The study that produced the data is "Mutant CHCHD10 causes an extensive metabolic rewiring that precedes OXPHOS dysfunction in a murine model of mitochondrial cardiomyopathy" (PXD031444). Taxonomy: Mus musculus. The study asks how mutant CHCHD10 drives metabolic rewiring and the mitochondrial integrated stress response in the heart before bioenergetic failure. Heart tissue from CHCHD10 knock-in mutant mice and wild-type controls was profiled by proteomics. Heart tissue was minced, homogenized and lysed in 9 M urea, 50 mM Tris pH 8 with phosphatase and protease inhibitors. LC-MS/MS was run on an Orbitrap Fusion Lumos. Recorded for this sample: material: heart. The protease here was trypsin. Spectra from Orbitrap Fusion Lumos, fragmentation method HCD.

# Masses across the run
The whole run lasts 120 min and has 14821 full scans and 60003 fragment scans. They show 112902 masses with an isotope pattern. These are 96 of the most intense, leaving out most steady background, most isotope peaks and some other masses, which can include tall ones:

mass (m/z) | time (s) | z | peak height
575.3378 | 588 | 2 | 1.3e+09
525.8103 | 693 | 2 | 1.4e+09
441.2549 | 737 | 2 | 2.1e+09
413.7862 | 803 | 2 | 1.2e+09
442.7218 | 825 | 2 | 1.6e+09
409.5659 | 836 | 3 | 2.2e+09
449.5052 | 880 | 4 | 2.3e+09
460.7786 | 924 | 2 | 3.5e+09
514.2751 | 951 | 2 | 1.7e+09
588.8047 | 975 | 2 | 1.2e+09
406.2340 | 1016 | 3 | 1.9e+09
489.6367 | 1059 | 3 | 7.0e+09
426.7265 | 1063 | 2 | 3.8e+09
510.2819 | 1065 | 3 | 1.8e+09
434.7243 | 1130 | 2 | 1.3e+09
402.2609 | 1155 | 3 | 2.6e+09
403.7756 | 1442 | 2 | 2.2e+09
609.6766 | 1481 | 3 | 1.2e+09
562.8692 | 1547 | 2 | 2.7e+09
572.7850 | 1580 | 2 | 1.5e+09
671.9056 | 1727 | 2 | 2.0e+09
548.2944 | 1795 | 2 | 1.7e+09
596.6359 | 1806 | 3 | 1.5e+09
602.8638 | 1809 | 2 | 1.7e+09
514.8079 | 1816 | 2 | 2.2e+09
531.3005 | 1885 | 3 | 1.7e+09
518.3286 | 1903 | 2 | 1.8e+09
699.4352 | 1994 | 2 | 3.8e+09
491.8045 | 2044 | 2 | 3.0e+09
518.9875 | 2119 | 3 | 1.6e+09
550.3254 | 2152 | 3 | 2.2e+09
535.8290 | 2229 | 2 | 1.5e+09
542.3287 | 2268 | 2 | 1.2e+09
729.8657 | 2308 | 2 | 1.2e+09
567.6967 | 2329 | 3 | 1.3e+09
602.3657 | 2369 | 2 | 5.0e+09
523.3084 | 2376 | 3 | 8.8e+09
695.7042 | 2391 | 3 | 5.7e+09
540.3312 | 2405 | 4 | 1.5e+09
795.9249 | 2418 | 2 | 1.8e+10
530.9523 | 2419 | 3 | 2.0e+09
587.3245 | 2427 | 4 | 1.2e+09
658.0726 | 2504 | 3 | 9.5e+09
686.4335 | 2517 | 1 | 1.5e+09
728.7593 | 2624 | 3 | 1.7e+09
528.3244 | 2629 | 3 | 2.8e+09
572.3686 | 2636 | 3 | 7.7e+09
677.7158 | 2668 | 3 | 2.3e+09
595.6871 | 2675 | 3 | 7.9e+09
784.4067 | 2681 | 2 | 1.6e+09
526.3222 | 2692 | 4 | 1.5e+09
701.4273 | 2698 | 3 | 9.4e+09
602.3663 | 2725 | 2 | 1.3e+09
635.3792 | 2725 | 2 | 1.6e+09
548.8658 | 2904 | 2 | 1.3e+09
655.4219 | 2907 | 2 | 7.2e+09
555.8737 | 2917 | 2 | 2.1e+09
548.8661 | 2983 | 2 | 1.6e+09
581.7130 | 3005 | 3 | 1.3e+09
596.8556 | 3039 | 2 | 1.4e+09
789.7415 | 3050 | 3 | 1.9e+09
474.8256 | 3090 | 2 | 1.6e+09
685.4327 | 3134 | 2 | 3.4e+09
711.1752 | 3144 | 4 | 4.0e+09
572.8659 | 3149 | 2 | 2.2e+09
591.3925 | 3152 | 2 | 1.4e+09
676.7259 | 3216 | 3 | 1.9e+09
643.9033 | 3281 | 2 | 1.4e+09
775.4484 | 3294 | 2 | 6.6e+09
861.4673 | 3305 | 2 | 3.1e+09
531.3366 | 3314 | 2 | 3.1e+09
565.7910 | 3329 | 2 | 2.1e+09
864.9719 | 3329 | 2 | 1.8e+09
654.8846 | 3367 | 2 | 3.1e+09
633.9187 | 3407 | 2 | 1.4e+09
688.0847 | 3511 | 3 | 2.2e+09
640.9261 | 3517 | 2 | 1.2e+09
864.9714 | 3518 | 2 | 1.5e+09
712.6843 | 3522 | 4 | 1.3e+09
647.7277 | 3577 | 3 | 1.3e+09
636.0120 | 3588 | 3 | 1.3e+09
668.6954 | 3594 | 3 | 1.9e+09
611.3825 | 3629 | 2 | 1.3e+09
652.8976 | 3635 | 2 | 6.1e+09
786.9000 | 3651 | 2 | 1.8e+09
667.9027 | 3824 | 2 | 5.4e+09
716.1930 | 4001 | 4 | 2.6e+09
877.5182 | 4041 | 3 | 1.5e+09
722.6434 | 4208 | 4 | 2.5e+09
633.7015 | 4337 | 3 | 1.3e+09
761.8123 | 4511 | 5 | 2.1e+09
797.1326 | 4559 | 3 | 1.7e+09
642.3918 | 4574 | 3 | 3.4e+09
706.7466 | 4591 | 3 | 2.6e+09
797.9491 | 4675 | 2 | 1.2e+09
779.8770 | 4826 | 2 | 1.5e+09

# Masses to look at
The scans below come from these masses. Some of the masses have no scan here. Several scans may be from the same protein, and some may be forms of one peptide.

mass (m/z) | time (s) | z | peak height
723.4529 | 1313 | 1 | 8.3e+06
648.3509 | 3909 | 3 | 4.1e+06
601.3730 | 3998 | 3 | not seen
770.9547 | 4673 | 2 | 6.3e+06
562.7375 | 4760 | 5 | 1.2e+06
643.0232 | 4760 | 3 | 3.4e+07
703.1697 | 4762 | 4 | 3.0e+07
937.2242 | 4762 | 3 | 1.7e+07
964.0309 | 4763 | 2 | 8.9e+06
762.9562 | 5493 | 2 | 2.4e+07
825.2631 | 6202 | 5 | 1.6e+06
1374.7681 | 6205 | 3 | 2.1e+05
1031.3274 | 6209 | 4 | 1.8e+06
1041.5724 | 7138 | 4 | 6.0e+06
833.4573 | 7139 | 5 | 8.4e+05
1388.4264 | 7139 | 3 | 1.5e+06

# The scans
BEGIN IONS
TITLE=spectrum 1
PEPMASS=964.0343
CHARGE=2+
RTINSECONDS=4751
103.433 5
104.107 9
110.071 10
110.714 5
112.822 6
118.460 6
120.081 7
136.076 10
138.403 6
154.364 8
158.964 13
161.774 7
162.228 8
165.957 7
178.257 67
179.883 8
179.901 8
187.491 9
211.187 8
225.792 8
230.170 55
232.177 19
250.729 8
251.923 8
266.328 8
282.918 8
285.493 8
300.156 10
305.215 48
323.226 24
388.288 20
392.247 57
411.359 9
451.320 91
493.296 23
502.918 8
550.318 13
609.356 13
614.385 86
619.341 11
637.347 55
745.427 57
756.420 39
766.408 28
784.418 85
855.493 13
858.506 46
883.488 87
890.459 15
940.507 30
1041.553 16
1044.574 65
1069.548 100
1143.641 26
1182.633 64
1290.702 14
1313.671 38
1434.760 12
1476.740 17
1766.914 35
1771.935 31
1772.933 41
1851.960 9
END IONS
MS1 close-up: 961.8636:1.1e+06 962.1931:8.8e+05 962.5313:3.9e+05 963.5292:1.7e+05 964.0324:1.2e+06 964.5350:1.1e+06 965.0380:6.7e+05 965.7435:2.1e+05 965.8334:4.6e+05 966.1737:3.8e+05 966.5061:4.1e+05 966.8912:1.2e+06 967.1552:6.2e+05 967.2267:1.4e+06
Fragment matches: 120.081 immonium F; 136.076 immonium Y; 300.156 int(GEL); 305.215 tag ion; 392.247 b1; 451.320 y1; 493.296 b2; 550.318 b3; 609.356 a4; 614.385 y2; 619.341 b4-H2O; 637.347 b4; 745.427 y3; 756.420 a5; 766.408 b5-H2O; 784.418 b5; 855.493 a6; 858.506 y4; 883.488 b6; 940.507 b7; 1041.553 a8; 1044.574 y6; 1069.548 b8; 1143.641 y7; 1182.633 b9; 1290.702 y8; 1313.671 b10; 1434.760 y10; 1476.740 b11
Top candidate: [+304.2071]-STGSFVGELMYK[+304.2071]
Chance of being right: 0.99
From: Electrogenic aspartate/glutamate antiporter SLC25A13, mitochondrial (Slc25a13, Q9QXX4)

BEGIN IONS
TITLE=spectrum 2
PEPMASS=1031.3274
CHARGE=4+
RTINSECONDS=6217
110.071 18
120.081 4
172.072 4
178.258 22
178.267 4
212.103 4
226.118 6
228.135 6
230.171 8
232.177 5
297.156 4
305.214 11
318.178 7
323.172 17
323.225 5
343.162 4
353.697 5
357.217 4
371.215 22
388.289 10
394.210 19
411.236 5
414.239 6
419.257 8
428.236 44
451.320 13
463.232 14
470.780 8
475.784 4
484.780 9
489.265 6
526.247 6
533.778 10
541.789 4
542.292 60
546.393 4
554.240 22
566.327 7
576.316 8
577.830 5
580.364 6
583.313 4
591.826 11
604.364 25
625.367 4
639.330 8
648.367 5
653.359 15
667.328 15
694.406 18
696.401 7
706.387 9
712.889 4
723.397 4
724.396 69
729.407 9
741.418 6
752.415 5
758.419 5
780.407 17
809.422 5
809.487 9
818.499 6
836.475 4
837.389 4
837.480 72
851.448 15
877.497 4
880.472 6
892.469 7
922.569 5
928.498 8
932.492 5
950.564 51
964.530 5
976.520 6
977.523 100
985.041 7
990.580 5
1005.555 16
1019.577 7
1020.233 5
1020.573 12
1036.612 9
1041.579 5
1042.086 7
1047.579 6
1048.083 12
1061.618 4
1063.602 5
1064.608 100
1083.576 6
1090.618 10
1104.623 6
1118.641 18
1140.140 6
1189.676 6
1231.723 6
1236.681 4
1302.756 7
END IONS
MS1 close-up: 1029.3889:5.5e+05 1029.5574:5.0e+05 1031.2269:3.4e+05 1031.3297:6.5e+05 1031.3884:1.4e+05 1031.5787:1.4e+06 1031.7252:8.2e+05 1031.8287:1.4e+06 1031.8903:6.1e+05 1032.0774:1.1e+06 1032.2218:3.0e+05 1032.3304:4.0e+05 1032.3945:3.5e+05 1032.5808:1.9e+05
Fragment matches: 120.081 immonium F; 212.103 int(NP); 226.118 int(PQ); 228.135 int(IN); 297.156 int(PQA); 305.214 tag ion; 323.172 int(PPQ); 394.210 int(PPQA); 419.257 b1; 451.320 y1; 489.265 y6²⁺; 546.393 int(K[+304.2071]L); 554.240 int(PPQAC[+57.0215]); 566.327 b2; 580.364 y2; 625.367 a3; 653.359 b3; 667.328 int(PPQAC[+57.0215]I); 694.406 y3; 696.401 a4; 706.387 b4-H2O; 724.396 b4; 809.487 a5; 818.499 y9²⁺; 837.480 b5; 880.472 y5; 922.569 a6; 950.564 b6; 977.523 y6; 1019.577 y13²⁺; 1020.233 y23³⁺; 1020.573 y23³⁺ 13C; 1036.612 a7; 1047.579 b7-NH3; 1048.083 y14²⁺; 1064.608 b7; 1090.618 y7; 1104.623 y15²⁺; 1140.140 y16²⁺
Top candidate: [+304.2071]-NFSAIINPPQAC[+57.0215]ILAIGASEDK[+304.2071]LIPADNEK[+304.2071]
Chance of being right: 0.99
From: Dihydrolipoyllysine-residue acetyltransferase component of pyruvate dehydrogenase complex, mitochondrial (Dlat, Q8BMF4)

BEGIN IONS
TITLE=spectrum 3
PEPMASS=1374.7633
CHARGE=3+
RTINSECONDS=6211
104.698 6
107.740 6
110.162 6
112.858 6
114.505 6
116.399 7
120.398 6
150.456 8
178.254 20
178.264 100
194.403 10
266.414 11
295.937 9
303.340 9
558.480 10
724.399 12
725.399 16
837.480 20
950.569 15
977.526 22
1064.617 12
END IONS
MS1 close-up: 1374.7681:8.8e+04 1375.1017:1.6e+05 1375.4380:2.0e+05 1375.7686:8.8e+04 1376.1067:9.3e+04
The same neutral mass as scan 2, at another charge and at about the same time. Shared peaks include that scan's b4, b5, b6, b7 and y6.
Fragment matches: 724.399 b4; 837.480 b5; 950.569 b6; 977.526 y6; 1064.617 b7
Top candidate: [+304.2071]-NFSAIINPPQAC[+57.0215]ILAIGASEDK[+304.2071]LIPADNEK[+304.2071]
Chance of being right: 0.60
From: Dihydrolipoyllysine-residue acetyltransferase component of pyruvate dehydrogenase complex, mitochondrial (Dlat, Q8BMF4), if the peptide is right

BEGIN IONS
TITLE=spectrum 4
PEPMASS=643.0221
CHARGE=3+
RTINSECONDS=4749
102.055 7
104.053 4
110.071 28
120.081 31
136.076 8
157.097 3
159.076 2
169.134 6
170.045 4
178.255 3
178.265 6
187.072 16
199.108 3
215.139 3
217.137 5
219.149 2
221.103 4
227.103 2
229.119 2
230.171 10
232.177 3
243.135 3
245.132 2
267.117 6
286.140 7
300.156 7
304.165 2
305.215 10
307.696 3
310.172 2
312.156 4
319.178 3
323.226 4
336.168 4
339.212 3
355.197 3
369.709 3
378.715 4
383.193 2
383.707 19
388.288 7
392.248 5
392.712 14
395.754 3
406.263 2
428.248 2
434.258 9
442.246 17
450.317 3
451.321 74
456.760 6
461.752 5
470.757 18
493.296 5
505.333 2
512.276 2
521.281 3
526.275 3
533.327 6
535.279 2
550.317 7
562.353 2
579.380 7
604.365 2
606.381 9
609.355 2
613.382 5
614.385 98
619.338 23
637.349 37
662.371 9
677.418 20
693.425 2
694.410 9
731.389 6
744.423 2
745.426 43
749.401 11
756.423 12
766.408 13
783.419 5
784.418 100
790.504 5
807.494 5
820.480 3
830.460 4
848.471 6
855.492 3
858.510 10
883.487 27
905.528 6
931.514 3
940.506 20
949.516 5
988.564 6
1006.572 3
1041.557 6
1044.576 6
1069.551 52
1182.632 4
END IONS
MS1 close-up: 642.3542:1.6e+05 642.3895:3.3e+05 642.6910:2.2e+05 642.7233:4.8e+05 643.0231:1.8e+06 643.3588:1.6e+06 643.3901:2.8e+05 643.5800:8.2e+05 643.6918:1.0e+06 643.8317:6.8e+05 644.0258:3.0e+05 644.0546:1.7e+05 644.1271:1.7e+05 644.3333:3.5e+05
The same neutral mass as scan 1, at another charge and at about the same time. Shared peaks include that scan's b7, b8, b9, y1, y2, y3, y4 and y6.
Fragment matches: 102.055 immonium E; 104.053 immonium M; 120.081 immonium F; 136.076 immonium Y; 157.097 int(VG); 159.076 int(TG); 187.072 int(GE); 215.139 int(EL-CO); 217.137 int(LM-CO); 243.135 int(EL); 245.132 int(LM); 286.140 int(VGE); 300.156 int(GEL); 304.165 int(FVG); 305.215 tag ion; 307.696 y2²⁺; 392.248 b1; 451.321 y1; 493.296 b2; 550.317 b3; 609.355 a4; 614.385 y2; 619.338 b4-H2O; 637.349 b4; 745.426 y3; 756.423 a5; 766.408 b5-H2O; 784.418 b5; 855.492 a6; 858.510 y4; 883.487 b6; 940.506 b7; 1041.557 a8; 1044.576 y6; 1069.551 b8; 1182.632 b9
Top candidate: [+304.2071]-STGSFVGELMYK[+304.2071]
Chance of being right: 0.99
From: Electrogenic aspartate/glutamate antiporter SLC25A13, mitochondrial (Slc25a13, Q9QXX4)

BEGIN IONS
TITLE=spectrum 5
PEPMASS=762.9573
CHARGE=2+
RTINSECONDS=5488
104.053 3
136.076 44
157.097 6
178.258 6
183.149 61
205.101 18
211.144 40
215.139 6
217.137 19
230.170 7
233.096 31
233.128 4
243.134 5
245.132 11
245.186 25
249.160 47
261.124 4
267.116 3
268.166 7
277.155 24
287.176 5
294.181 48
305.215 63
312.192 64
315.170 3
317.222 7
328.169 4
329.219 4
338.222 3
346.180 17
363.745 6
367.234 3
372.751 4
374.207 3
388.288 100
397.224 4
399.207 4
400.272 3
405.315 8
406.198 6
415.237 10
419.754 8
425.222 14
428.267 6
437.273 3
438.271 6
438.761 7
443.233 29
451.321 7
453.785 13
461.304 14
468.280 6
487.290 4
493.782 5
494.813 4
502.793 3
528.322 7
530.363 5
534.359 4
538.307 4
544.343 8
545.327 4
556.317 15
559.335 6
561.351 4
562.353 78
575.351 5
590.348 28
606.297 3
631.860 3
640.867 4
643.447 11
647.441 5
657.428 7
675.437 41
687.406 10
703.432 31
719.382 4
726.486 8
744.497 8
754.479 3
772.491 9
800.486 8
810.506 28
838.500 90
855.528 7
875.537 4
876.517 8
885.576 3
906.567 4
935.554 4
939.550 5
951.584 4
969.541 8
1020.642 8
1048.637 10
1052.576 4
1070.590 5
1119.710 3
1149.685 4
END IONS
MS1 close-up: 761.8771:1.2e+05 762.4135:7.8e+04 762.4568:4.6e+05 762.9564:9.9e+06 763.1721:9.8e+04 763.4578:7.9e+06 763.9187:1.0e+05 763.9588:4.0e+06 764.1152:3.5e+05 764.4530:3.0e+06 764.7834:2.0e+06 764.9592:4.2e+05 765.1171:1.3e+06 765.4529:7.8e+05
Fragment matches: 104.053 immonium M; 136.076 immonium Y; 245.186 y2; 249.160 a2; 277.155 b2; 294.181 int(PIT-H2O); 305.215 tag ion; 312.192 int(PIT); 328.169 int(ITM-H2O); 346.180 int(ITM); 406.198 b3; 443.233 int(PITM); 468.280 b5²⁺; 556.317 int(PITML); 575.351 b7²⁺; 631.860 b8-H2O²⁺; 640.867 b8²⁺; 643.447 int(K[+304.2071]PI); 657.428 int(LEK[+304.2071]-H2O); 675.437 int(LEK[+304.2071]); 687.406 y6; 744.497 int(K[+304.2071]PIT); 772.491 int(LEK[+304.2071]P); 810.506 a4; 838.500 b4; 935.554 b5; 1020.642 a6; 1048.637 b6; 1119.710 y7; 1149.685 b7
Top candidate: YLEK[+304.2071]PITMLL
Chance of being right: 0.99
From: Dihydrolipoyllysine-residue acetyltransferase component of pyruvate dehydrogenase complex, mitochondrial (Dlat, Q8BMF4)

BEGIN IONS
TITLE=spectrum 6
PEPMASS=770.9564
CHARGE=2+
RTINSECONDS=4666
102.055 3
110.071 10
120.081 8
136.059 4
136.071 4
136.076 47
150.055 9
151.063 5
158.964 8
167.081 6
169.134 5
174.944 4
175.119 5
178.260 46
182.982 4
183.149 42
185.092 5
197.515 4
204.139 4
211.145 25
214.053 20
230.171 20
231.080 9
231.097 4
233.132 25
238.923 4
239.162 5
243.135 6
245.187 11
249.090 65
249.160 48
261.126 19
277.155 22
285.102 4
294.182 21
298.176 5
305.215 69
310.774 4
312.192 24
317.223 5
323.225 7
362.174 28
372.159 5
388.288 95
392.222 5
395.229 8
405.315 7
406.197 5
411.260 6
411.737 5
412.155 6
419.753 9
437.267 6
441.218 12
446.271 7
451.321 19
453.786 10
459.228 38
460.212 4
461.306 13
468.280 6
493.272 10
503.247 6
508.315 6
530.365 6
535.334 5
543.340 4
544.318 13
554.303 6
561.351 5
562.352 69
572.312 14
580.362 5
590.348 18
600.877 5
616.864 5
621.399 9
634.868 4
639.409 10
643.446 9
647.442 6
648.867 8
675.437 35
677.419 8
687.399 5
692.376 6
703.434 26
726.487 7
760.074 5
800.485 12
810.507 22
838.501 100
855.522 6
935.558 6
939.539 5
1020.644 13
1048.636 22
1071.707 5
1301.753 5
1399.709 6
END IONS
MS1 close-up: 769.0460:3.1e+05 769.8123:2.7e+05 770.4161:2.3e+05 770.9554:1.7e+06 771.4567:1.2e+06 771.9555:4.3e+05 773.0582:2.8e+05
Against scan 5, this peptide measures about 16.00 Da heavier. Recurring here: that scan's b2, b3, b4, b5, b5²⁺, b6 and y2. Shifted by that mass, divided by the ion's charge: that scan's b8²⁺ to 648.867.
Fragment matches: 102.055 immonium E; 136.076 immonium Y; 245.187 y2; 249.160 a2; 277.155 b2; 305.215 tag ion; 392.222 y3; 406.197 b3; 468.280 b5²⁺; 493.272 y4; 639.409 y6-CH4SO; 648.867 b8²⁺; 810.507 a4; 838.501 b4; 935.558 b5; 1020.644 a6; 1048.636 b6; 1071.707 y7-CH4SO
Top candidate: YLEK[+304.2071]PITM[+15.9949]LL
Chance of being right: 0.99
From: Dihydrolipoyllysine-residue acetyltransferase component of pyruvate dehydrogenase complex, mitochondrial (Dlat, Q8BMF4)

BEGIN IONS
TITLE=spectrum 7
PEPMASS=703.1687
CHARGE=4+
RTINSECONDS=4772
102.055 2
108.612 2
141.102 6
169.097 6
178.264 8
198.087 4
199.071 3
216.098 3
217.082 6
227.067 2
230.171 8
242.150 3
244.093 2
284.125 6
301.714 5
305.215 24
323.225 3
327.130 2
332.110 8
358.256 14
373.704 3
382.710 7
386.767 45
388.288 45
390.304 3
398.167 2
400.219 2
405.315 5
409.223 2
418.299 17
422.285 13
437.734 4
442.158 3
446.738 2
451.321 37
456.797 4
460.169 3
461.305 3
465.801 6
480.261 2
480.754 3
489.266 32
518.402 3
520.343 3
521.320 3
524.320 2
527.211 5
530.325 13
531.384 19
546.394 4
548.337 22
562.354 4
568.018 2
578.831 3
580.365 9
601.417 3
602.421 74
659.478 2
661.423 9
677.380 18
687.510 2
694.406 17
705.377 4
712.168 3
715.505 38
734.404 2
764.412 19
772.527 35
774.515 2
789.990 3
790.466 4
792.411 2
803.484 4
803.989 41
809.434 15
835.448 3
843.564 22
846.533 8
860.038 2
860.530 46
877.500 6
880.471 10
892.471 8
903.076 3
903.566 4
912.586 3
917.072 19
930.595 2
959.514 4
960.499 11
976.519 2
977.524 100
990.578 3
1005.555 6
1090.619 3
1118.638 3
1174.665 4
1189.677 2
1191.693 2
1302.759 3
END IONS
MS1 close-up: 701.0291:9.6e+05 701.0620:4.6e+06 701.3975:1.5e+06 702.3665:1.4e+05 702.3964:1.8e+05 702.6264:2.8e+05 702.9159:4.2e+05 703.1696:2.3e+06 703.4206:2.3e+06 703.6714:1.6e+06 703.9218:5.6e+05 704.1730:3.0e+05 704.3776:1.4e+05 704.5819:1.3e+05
Compared with scan 2, this peptide measures about 1312.63 Da lighter. Recurring here: that scan's y1, y2, y3, y5, y6 and y6²⁺.
Fragment matches: 102.055 immonium E; 141.102 int(PA-CO); 169.097 int(PA); 198.087 int(GAS-H2O); 199.071 int(SE-H2O); 216.098 int(GAS); 217.082 int(SE); 242.150 int(AIG); 244.093 int(NE); 284.125 int(PAD); 305.215 tag ion; 332.110 int(SED); 390.304 a1; 398.167 int(PADN); 418.299 b1; 451.321 y1; 480.261 y6-H2O²⁺; 480.754 y6-NH3²⁺; 489.266 y6²⁺; 518.402 int(K[+304.2071]L-CO); 520.343 int(DK[+304.2071]-CO); 527.211 int(PADNE); 531.384 b2; 546.394 int(K[+304.2071]L); 548.337 int(DK[+304.2071]); 562.354 y2-H2O; 580.365 y2; 602.421 b3; 659.478 int(K[+304.2071]LI); 661.423 int(DK[+304.2071]L); 677.380 y3-NH3; 687.510 a4; 694.406 y3; 715.505 b4; 764.412 int(SEDK[+304.2071]); 772.527 b5; 790.466 int(EDK[+304.2071]L); 792.411 y4-NH3; 803.989 b10²⁺; 809.434 y4; 843.564 b6; 860.530 b11²⁺; 880.471 y5; 912.586 b7-H2O; 917.072 b12²⁺; 930.595 b7; 959.514 y6-H2O; 960.499 y6-NH3; 977.524 y6; 1174.665 b9
Top candidate: [+304.2071]-ILAIGASEDK[+304.2071]LIPADNEK[+304.2071]
Chance of being right: 0.99
From: Dihydrolipoyllysine-residue acetyltransferase component of pyruvate dehydrogenase complex, mitochondrial (Dlat, Q8BMF4)

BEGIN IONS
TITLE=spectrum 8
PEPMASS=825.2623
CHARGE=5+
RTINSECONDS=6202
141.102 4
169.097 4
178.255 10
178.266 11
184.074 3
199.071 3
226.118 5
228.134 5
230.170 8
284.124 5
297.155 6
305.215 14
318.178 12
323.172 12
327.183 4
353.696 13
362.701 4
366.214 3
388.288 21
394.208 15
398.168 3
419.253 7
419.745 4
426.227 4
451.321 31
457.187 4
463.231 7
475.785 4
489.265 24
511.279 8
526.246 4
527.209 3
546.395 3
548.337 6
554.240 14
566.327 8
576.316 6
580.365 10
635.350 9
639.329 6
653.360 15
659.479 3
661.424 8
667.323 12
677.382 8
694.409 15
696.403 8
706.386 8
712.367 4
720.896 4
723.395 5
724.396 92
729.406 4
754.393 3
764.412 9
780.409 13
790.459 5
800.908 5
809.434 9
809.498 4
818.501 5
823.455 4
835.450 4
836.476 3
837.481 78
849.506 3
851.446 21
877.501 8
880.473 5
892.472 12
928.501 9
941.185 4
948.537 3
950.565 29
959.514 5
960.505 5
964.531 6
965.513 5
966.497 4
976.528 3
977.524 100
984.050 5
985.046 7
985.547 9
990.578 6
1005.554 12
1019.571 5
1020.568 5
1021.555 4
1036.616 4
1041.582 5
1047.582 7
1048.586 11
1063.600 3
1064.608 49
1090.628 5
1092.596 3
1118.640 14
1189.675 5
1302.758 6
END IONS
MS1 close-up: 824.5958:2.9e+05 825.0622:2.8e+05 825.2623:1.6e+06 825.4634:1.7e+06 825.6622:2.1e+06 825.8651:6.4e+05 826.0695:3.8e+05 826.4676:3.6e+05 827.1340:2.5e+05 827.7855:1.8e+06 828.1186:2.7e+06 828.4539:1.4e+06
Same neutral mass as scan 2, in a different charge state and at about the same time. Shared peaks include that scan's y1, y2, y3, y5, y6, y6²⁺, y9²⁺ and y13²⁺.
Fragment matches: 141.102 int(PA-CO); 169.097 int(PA); 226.118 int(PQ); 228.134 int(IN); 284.124 int(PAD); 297.155 int(PQA); 305.215 tag ion; 323.172 int(PPQ); 394.208 int(PPQA); 398.168 int(PADN); 451.321 y1; 457.187 int(PQAC[+57.0215]); 489.265 y6²⁺; 527.209 int(PADNE); 546.395 int(K[+304.2071]L); 548.337 int(DK[+304.2071]); 554.240 int(PPQAC[+57.0215]); 566.327 b2; 580.365 y2; 635.350 b3-H2O; 653.360 b3; 659.479 int(K[+304.2071]LI); 661.424 int(DK[+304.2071]L); 667.323 int(PPQAC[+57.0215]I); 677.382 y3-NH3; 694.409 y3; 696.403 a4; 706.386 b4-H2O; 724.396 b4; 764.412 int(SEDK[+304.2071]); 790.459 int(EDK[+304.2071]L); 809.434 y4; 809.498 y9-H2O²⁺; 818.501 y9²⁺; 837.481 b5; 880.473 y5; 950.565 b6; 959.514 y6-H2O; 960.505 y6-NH3; 977.524 y6; 984.050 y12²⁺; 1019.571 y13²⁺; 1036.616 a7; 1047.582 b7-NH3; 1064.608 b7
Top candidate: [+304.2071]-NFSAIINPPQAC[+57.0215]ILAIGASEDK[+304.2071]LIPADNEK[+304.2071]
Chance of being right: 0.99
From: Dihydrolipoyllysine-residue acetyltransferase component of pyruvate dehydrogenase complex, mitochondrial (Dlat, Q8BMF4)

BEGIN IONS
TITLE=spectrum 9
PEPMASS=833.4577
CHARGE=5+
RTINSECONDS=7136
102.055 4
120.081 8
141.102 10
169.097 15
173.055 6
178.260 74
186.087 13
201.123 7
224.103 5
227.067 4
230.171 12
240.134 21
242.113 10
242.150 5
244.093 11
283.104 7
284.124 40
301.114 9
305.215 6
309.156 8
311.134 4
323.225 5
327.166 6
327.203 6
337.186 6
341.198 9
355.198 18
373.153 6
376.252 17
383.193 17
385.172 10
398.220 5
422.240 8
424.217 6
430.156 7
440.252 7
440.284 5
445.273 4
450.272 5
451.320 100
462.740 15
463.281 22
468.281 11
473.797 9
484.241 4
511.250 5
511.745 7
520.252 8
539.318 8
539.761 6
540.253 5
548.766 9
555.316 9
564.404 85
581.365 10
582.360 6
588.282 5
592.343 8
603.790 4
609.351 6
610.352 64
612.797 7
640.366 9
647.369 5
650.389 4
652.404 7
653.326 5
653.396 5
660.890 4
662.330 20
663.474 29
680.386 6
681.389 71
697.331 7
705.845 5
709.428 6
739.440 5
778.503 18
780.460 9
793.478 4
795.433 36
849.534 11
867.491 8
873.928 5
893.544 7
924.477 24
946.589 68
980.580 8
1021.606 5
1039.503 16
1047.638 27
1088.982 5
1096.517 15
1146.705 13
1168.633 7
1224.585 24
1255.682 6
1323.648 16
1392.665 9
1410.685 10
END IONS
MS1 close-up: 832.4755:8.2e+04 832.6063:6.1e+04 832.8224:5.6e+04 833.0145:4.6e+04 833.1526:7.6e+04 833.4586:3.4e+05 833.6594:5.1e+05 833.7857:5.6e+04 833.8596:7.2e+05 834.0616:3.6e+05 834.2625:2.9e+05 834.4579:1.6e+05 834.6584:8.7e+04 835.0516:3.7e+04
Fragment matches: 102.055 immonium E; 120.081 immonium F; 141.102 int(PA-CO); 169.097 int(PA); 173.055 int(DG); 186.087 int(AN); 201.123 int(SL); 224.103 int(SPG-H2O); 240.134 int(PAA); 242.113 int(SPG); 242.150 int(LAG); 244.093 int(NE); 284.124 int(PAD); 301.114 int(DGQ); 305.215 tag ion; 327.166 int(PAAS); 355.198 int(PGSL); 373.153 int(AGM[+15.9949]P); 376.252 b1; 383.193 int(PADV); 385.172 int(TPAD); 430.156 int(ANED); 440.252 int(PAASL); 445.273 b2-H2O; 451.320 y1; 463.281 b2; 468.281 int(PGSLL); 473.797 y6²⁺; 539.318 int(PAASLV); 564.404 y2; 581.365 int(PGSLLL); 582.360 a3; 592.343 b3-H2O; 610.352 b3; 653.396 a4; 663.474 y3; 681.389 b4; 709.428 y11²⁺; 778.503 y4; 793.478 y13²⁺; 795.433 b5; 849.534 y5; 924.477 b6; 946.589 y6; 1039.503 b7; 1047.638 y7; 1096.517 b8; 1146.705 y8; 1224.585 b9; 1323.648 b10; 1392.665 b11-H2O; 1410.685 b11
Top candidate: [+304.2071]-ASFANEDGQVSPGSLLLAGAIAGM[+15.9949]PAASLVTPADVIK[+304.2071]
Chance of being right: 0.98
From: Electrogenic aspartate/glutamate antiporter SLC25A13, mitochondrial (Slc25a13, Q9QXX4)

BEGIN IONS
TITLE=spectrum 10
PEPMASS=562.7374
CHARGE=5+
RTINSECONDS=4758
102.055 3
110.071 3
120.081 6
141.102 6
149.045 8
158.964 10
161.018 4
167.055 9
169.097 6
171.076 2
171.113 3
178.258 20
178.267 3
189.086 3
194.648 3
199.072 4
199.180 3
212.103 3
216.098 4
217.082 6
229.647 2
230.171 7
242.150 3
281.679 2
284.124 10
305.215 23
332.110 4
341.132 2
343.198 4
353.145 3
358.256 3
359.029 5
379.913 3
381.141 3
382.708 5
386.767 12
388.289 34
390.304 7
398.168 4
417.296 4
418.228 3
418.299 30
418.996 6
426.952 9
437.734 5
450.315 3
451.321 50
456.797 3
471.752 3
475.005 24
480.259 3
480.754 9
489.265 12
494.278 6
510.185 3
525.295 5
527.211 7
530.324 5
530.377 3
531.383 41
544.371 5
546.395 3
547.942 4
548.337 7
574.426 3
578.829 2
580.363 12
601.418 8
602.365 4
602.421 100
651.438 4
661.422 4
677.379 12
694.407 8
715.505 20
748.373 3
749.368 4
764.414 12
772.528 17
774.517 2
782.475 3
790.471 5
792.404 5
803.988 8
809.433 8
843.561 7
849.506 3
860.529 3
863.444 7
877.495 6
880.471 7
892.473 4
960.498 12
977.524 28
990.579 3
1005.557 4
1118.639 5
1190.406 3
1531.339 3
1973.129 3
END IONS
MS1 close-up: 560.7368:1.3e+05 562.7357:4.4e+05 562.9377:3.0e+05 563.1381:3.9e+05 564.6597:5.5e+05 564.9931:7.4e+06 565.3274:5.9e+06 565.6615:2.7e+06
Same neutral mass as scan 7, at another charge and at about the same time. Shared peaks include scan 7's b11²⁺, y1, y2, y3, y4, y5, y6 and y6²⁺.
Fragment matches: 102.055 immonium E; 141.102 int(PA-CO); 169.097 int(PA); 171.113 int(IG); 189.086 int(SE-CO); 199.072 int(SE-H2O); 216.098 int(GAS); 217.082 int(SE); 242.150 int(AIG); 281.679 y2-H2O²⁺; 284.124 int(PAD); 305.215 tag ion; 332.110 int(SED); 390.304 a1; 398.168 int(PADN); 418.299 b1; 451.321 y1; 480.259 y6-H2O²⁺; 480.754 y6-NH3²⁺; 489.265 y6²⁺; 527.211 int(PADNE); 531.383 b2; 546.395 int(K[+304.2071]L); 548.337 int(DK[+304.2071]); 574.426 a3; 580.363 y2; 602.421 b3; 661.422 int(DK[+304.2071]L); 677.379 y3-NH3; 694.407 y3; 715.505 b4; 764.414 int(SEDK[+304.2071]); 772.528 b5; 792.404 y4-NH3; 803.988 b10²⁺; 809.433 y4; 843.561 b6; 860.529 b11²⁺; 863.444 y5-NH3; 880.471 y5; 960.498 y6-NH3; 977.524 y6
Top candidate: [+304.2071]-ILAIGASEDK[+304.2071]LIPADNEK[+304.2071]
Chance of being right: 0.99
From: Dihydrolipoyllysine-residue acetyltransferase component of pyruvate dehydrogenase complex, mitochondrial (Dlat, Q8BMF4)

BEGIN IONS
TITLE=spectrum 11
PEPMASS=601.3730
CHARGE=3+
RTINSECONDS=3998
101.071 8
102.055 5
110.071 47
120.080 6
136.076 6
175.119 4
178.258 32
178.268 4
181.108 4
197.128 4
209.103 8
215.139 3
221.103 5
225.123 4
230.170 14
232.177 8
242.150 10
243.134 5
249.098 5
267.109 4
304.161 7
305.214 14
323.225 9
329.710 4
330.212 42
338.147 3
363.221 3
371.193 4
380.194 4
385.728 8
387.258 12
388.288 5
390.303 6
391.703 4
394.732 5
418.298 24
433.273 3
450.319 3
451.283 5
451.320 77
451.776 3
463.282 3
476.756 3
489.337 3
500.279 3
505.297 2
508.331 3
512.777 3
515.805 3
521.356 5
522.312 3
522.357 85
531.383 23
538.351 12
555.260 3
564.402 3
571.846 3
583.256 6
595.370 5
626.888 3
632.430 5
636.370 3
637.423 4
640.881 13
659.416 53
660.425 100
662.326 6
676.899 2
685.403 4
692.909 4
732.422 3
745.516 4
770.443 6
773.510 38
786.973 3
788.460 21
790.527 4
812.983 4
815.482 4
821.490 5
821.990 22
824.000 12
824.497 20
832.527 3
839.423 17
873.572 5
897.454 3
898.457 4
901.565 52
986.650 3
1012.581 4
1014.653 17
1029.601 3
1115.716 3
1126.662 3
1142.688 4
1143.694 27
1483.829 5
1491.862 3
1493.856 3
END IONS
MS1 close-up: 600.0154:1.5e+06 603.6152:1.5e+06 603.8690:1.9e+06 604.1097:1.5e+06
Fragment matches: 101.071 immonium Q; 102.055 immonium E; 110.071 immonium H; 181.108 int(HA-CO); 209.103 int(HA); 215.139 int(LE-CO); 225.123 int(LE-H2O); 242.150 int(IQ); 243.134 int(LE); 249.098 int(EH-H2O); 267.109 int(EH); 305.214 tag ion; 330.212 y3²⁺; 338.147 int(EHA); 371.193 int(EIQ); 380.194 int(LEH); 385.728 y4-H2O²⁺; 390.303 a1; 394.732 y4²⁺; 418.298 b1; 451.320 y1; 522.357 y2; 531.383 b2; 571.846 y7²⁺; 595.370 parent-H2O³⁺; 632.430 a3; 636.370 y8²⁺; 640.881 b8²⁺; 659.416 y3; 660.425 b3; 692.909 y9²⁺; 745.516 a4; 770.443 y4-H2O; 773.510 b4; 788.460 y4; 873.572 a5; 901.565 b5; 1012.581 y6-NH3; 1014.653 b6; 1029.601 y6; 1126.662 b7-NH3; 1142.688 y7; 1143.694 b7
Top candidate: [+304.2071]-LLEIQLEHAK[+304.2071]
Chance of being right: 0.99
From: Electrogenic aspartate/glutamate antiporter SLC25A13, mitochondrial (Slc25a13, Q9QXX4)

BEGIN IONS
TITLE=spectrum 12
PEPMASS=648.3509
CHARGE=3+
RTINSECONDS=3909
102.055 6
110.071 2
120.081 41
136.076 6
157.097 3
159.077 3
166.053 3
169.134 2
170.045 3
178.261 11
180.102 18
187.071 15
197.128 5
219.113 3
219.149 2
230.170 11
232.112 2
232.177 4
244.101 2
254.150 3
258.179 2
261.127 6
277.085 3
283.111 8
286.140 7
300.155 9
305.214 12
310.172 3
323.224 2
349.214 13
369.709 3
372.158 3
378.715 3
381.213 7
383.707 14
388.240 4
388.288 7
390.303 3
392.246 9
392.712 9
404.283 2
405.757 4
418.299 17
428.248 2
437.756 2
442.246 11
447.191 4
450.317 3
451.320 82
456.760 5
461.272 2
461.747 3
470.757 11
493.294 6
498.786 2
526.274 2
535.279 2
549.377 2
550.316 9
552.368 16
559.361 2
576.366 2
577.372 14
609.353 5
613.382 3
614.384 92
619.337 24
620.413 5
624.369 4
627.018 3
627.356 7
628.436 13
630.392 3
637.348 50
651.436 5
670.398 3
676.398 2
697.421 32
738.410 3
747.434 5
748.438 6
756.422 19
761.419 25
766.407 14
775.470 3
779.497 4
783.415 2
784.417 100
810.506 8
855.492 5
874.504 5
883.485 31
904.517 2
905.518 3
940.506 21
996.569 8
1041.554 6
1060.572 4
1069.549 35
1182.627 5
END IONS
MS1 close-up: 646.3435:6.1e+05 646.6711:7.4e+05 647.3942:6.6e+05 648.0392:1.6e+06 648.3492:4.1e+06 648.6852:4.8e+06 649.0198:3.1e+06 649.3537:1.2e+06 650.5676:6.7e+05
Relative to scan 1, the neutral mass is about 15.98 Da heavier. Shared peaks include scan 1's b4, b5, b6, b7, b8, b9, y1 and y2. Shifted by that mass: scan 1's y3 to 761.419, y4 to 874.504, y6 to 1060.572.
Fragment matches: 102.055 immonium E; 120.081 immonium F; 136.076 immonium Y; 157.097 int(VG); 159.077 int(TG); 187.071 int(GE); 261.127 int(LM[+15.9949]); 286.140 int(VGE); 300.155 int(GEL); 305.214 tag ion; 349.214 y3-CH4SO²⁺; 381.213 y3²⁺; 392.246 b1; 405.757 y4-CH4SO²⁺; 437.756 y4²⁺; 447.191 int(GELM[+15.9949]); 451.320 y1; 493.294 b2; 550.316 b3; 609.353 a4; 614.384 y2; 619.337 b4-H2O; 627.018 parent-CH4SO³⁺; 637.348 b4; 697.421 y3-CH4SO; 756.422 a5; 761.419 y3; 766.407 b5-H2O; 784.417 b5; 810.506 y4-CH4SO; 855.492 a6; 874.504 y4; 883.485 b6; 940.506 b7; 996.569 y6-CH4SO; 1041.554 a8; 1060.572 y6; 1069.549 b8; 1182.627 b9
Top candidate: [+304.2071]-STGSFVGELM[+15.9949]YK[+304.2071]
Chance of being right: 0.90
From: Electrogenic aspartate/glutamate antiporter SLC25A13, mitochondrial (Slc25a13, Q9QXX4)
Probable second peptide in the scan: [+304.2071]-LPLM[+15.9949]EC[+57.0215]VQVTK[+304.2071]/3 at m/z 648.04, with 552.368 y2; 628.436 b3; 651.436 y3; 775.470 b4; 779.497 y4; 904.517 b5

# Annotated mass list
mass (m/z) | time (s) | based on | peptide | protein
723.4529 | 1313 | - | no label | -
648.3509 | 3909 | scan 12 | [+304.2071]-STGSFVGELM[+15.9949]YK[+304.2071] | Slc25a13
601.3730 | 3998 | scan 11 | [+304.2071]-LLEIQLEHAK[+304.2071] | Slc25a13
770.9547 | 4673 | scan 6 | YLEK[+304.2071]PITM[+15.9949]LL | Dlat
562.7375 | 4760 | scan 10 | [+304.2071]-ILAIGASEDK[+304.2071]LIPADNEK[+304.2071] | Dlat
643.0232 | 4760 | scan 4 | [+304.2071]-STGSFVGELMYK[+304.2071] | Slc25a13
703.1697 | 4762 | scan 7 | [+304.2071]-ILAIGASEDK[+304.2071]LIPADNEK[+304.2071] | Dlat
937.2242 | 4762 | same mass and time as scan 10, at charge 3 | [+304.2071]-ILAIGASEDK[+304.2071]LIPADNEK[+304.2071] | Dlat
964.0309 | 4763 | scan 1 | [+304.2071]-STGSFVGELMYK[+304.2071] | Slc25a13
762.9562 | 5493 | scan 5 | YLEK[+304.2071]PITMLL | Dlat
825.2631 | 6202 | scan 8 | [+304.2071]-NFSAIINPPQAC[+57.0215]ILAIGASEDK[+304.2071]LIPADNEK[+304.2071] | Dlat
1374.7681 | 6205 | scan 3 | [+304.2071]-NFSAIINPPQAC[+57.0215]ILAIGASEDK[+304.2071]LIPADNEK[+304.2071] (uncertain) | Dlat, if the peptide is right
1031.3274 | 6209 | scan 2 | [+304.2071]-NFSAIINPPQAC[+57.0215]ILAIGASEDK[+304.2071]LIPADNEK[+304.2071] | Dlat
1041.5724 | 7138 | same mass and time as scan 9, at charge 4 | [+304.2071]-ASFANEDGQVSPGSLLLAGAIAGM[+15.9949]PAASLVTPADVIK[+304.2071] | Slc25a13
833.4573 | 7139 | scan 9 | [+304.2071]-ASFANEDGQVSPGSLLLAGAIAGM[+15.9949]PAASLVTPADVIK[+304.2071] | Slc25a13
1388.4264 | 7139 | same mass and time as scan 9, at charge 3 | [+304.2071]-ASFANEDGQVSPGSLLLAGAIAGM[+15.9949]PAASLVTPADVIK[+304.2071] | Slc25a13

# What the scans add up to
- Scans 1, 4, 9, 11 and 12: 3 peptides of Electrogenic aspartate/glutamate antiporter SLC25A13, mitochondrial (Slc25a13, Q9QXX4). These scans cover residues 155-164, 362-373 and 510-546 of its 676 residues.
- Scans 2, 5, 6, 7, 8 and 10: 3 peptides of Dihydrolipoyllysine-residue acetyltransferase component of pyruvate dehydrogenase complex, mitochondrial (Dlat, Q8BMF4). These scans cover residues 570-599 and 633-642 of its 642 residues. Scan 3 may belong here too.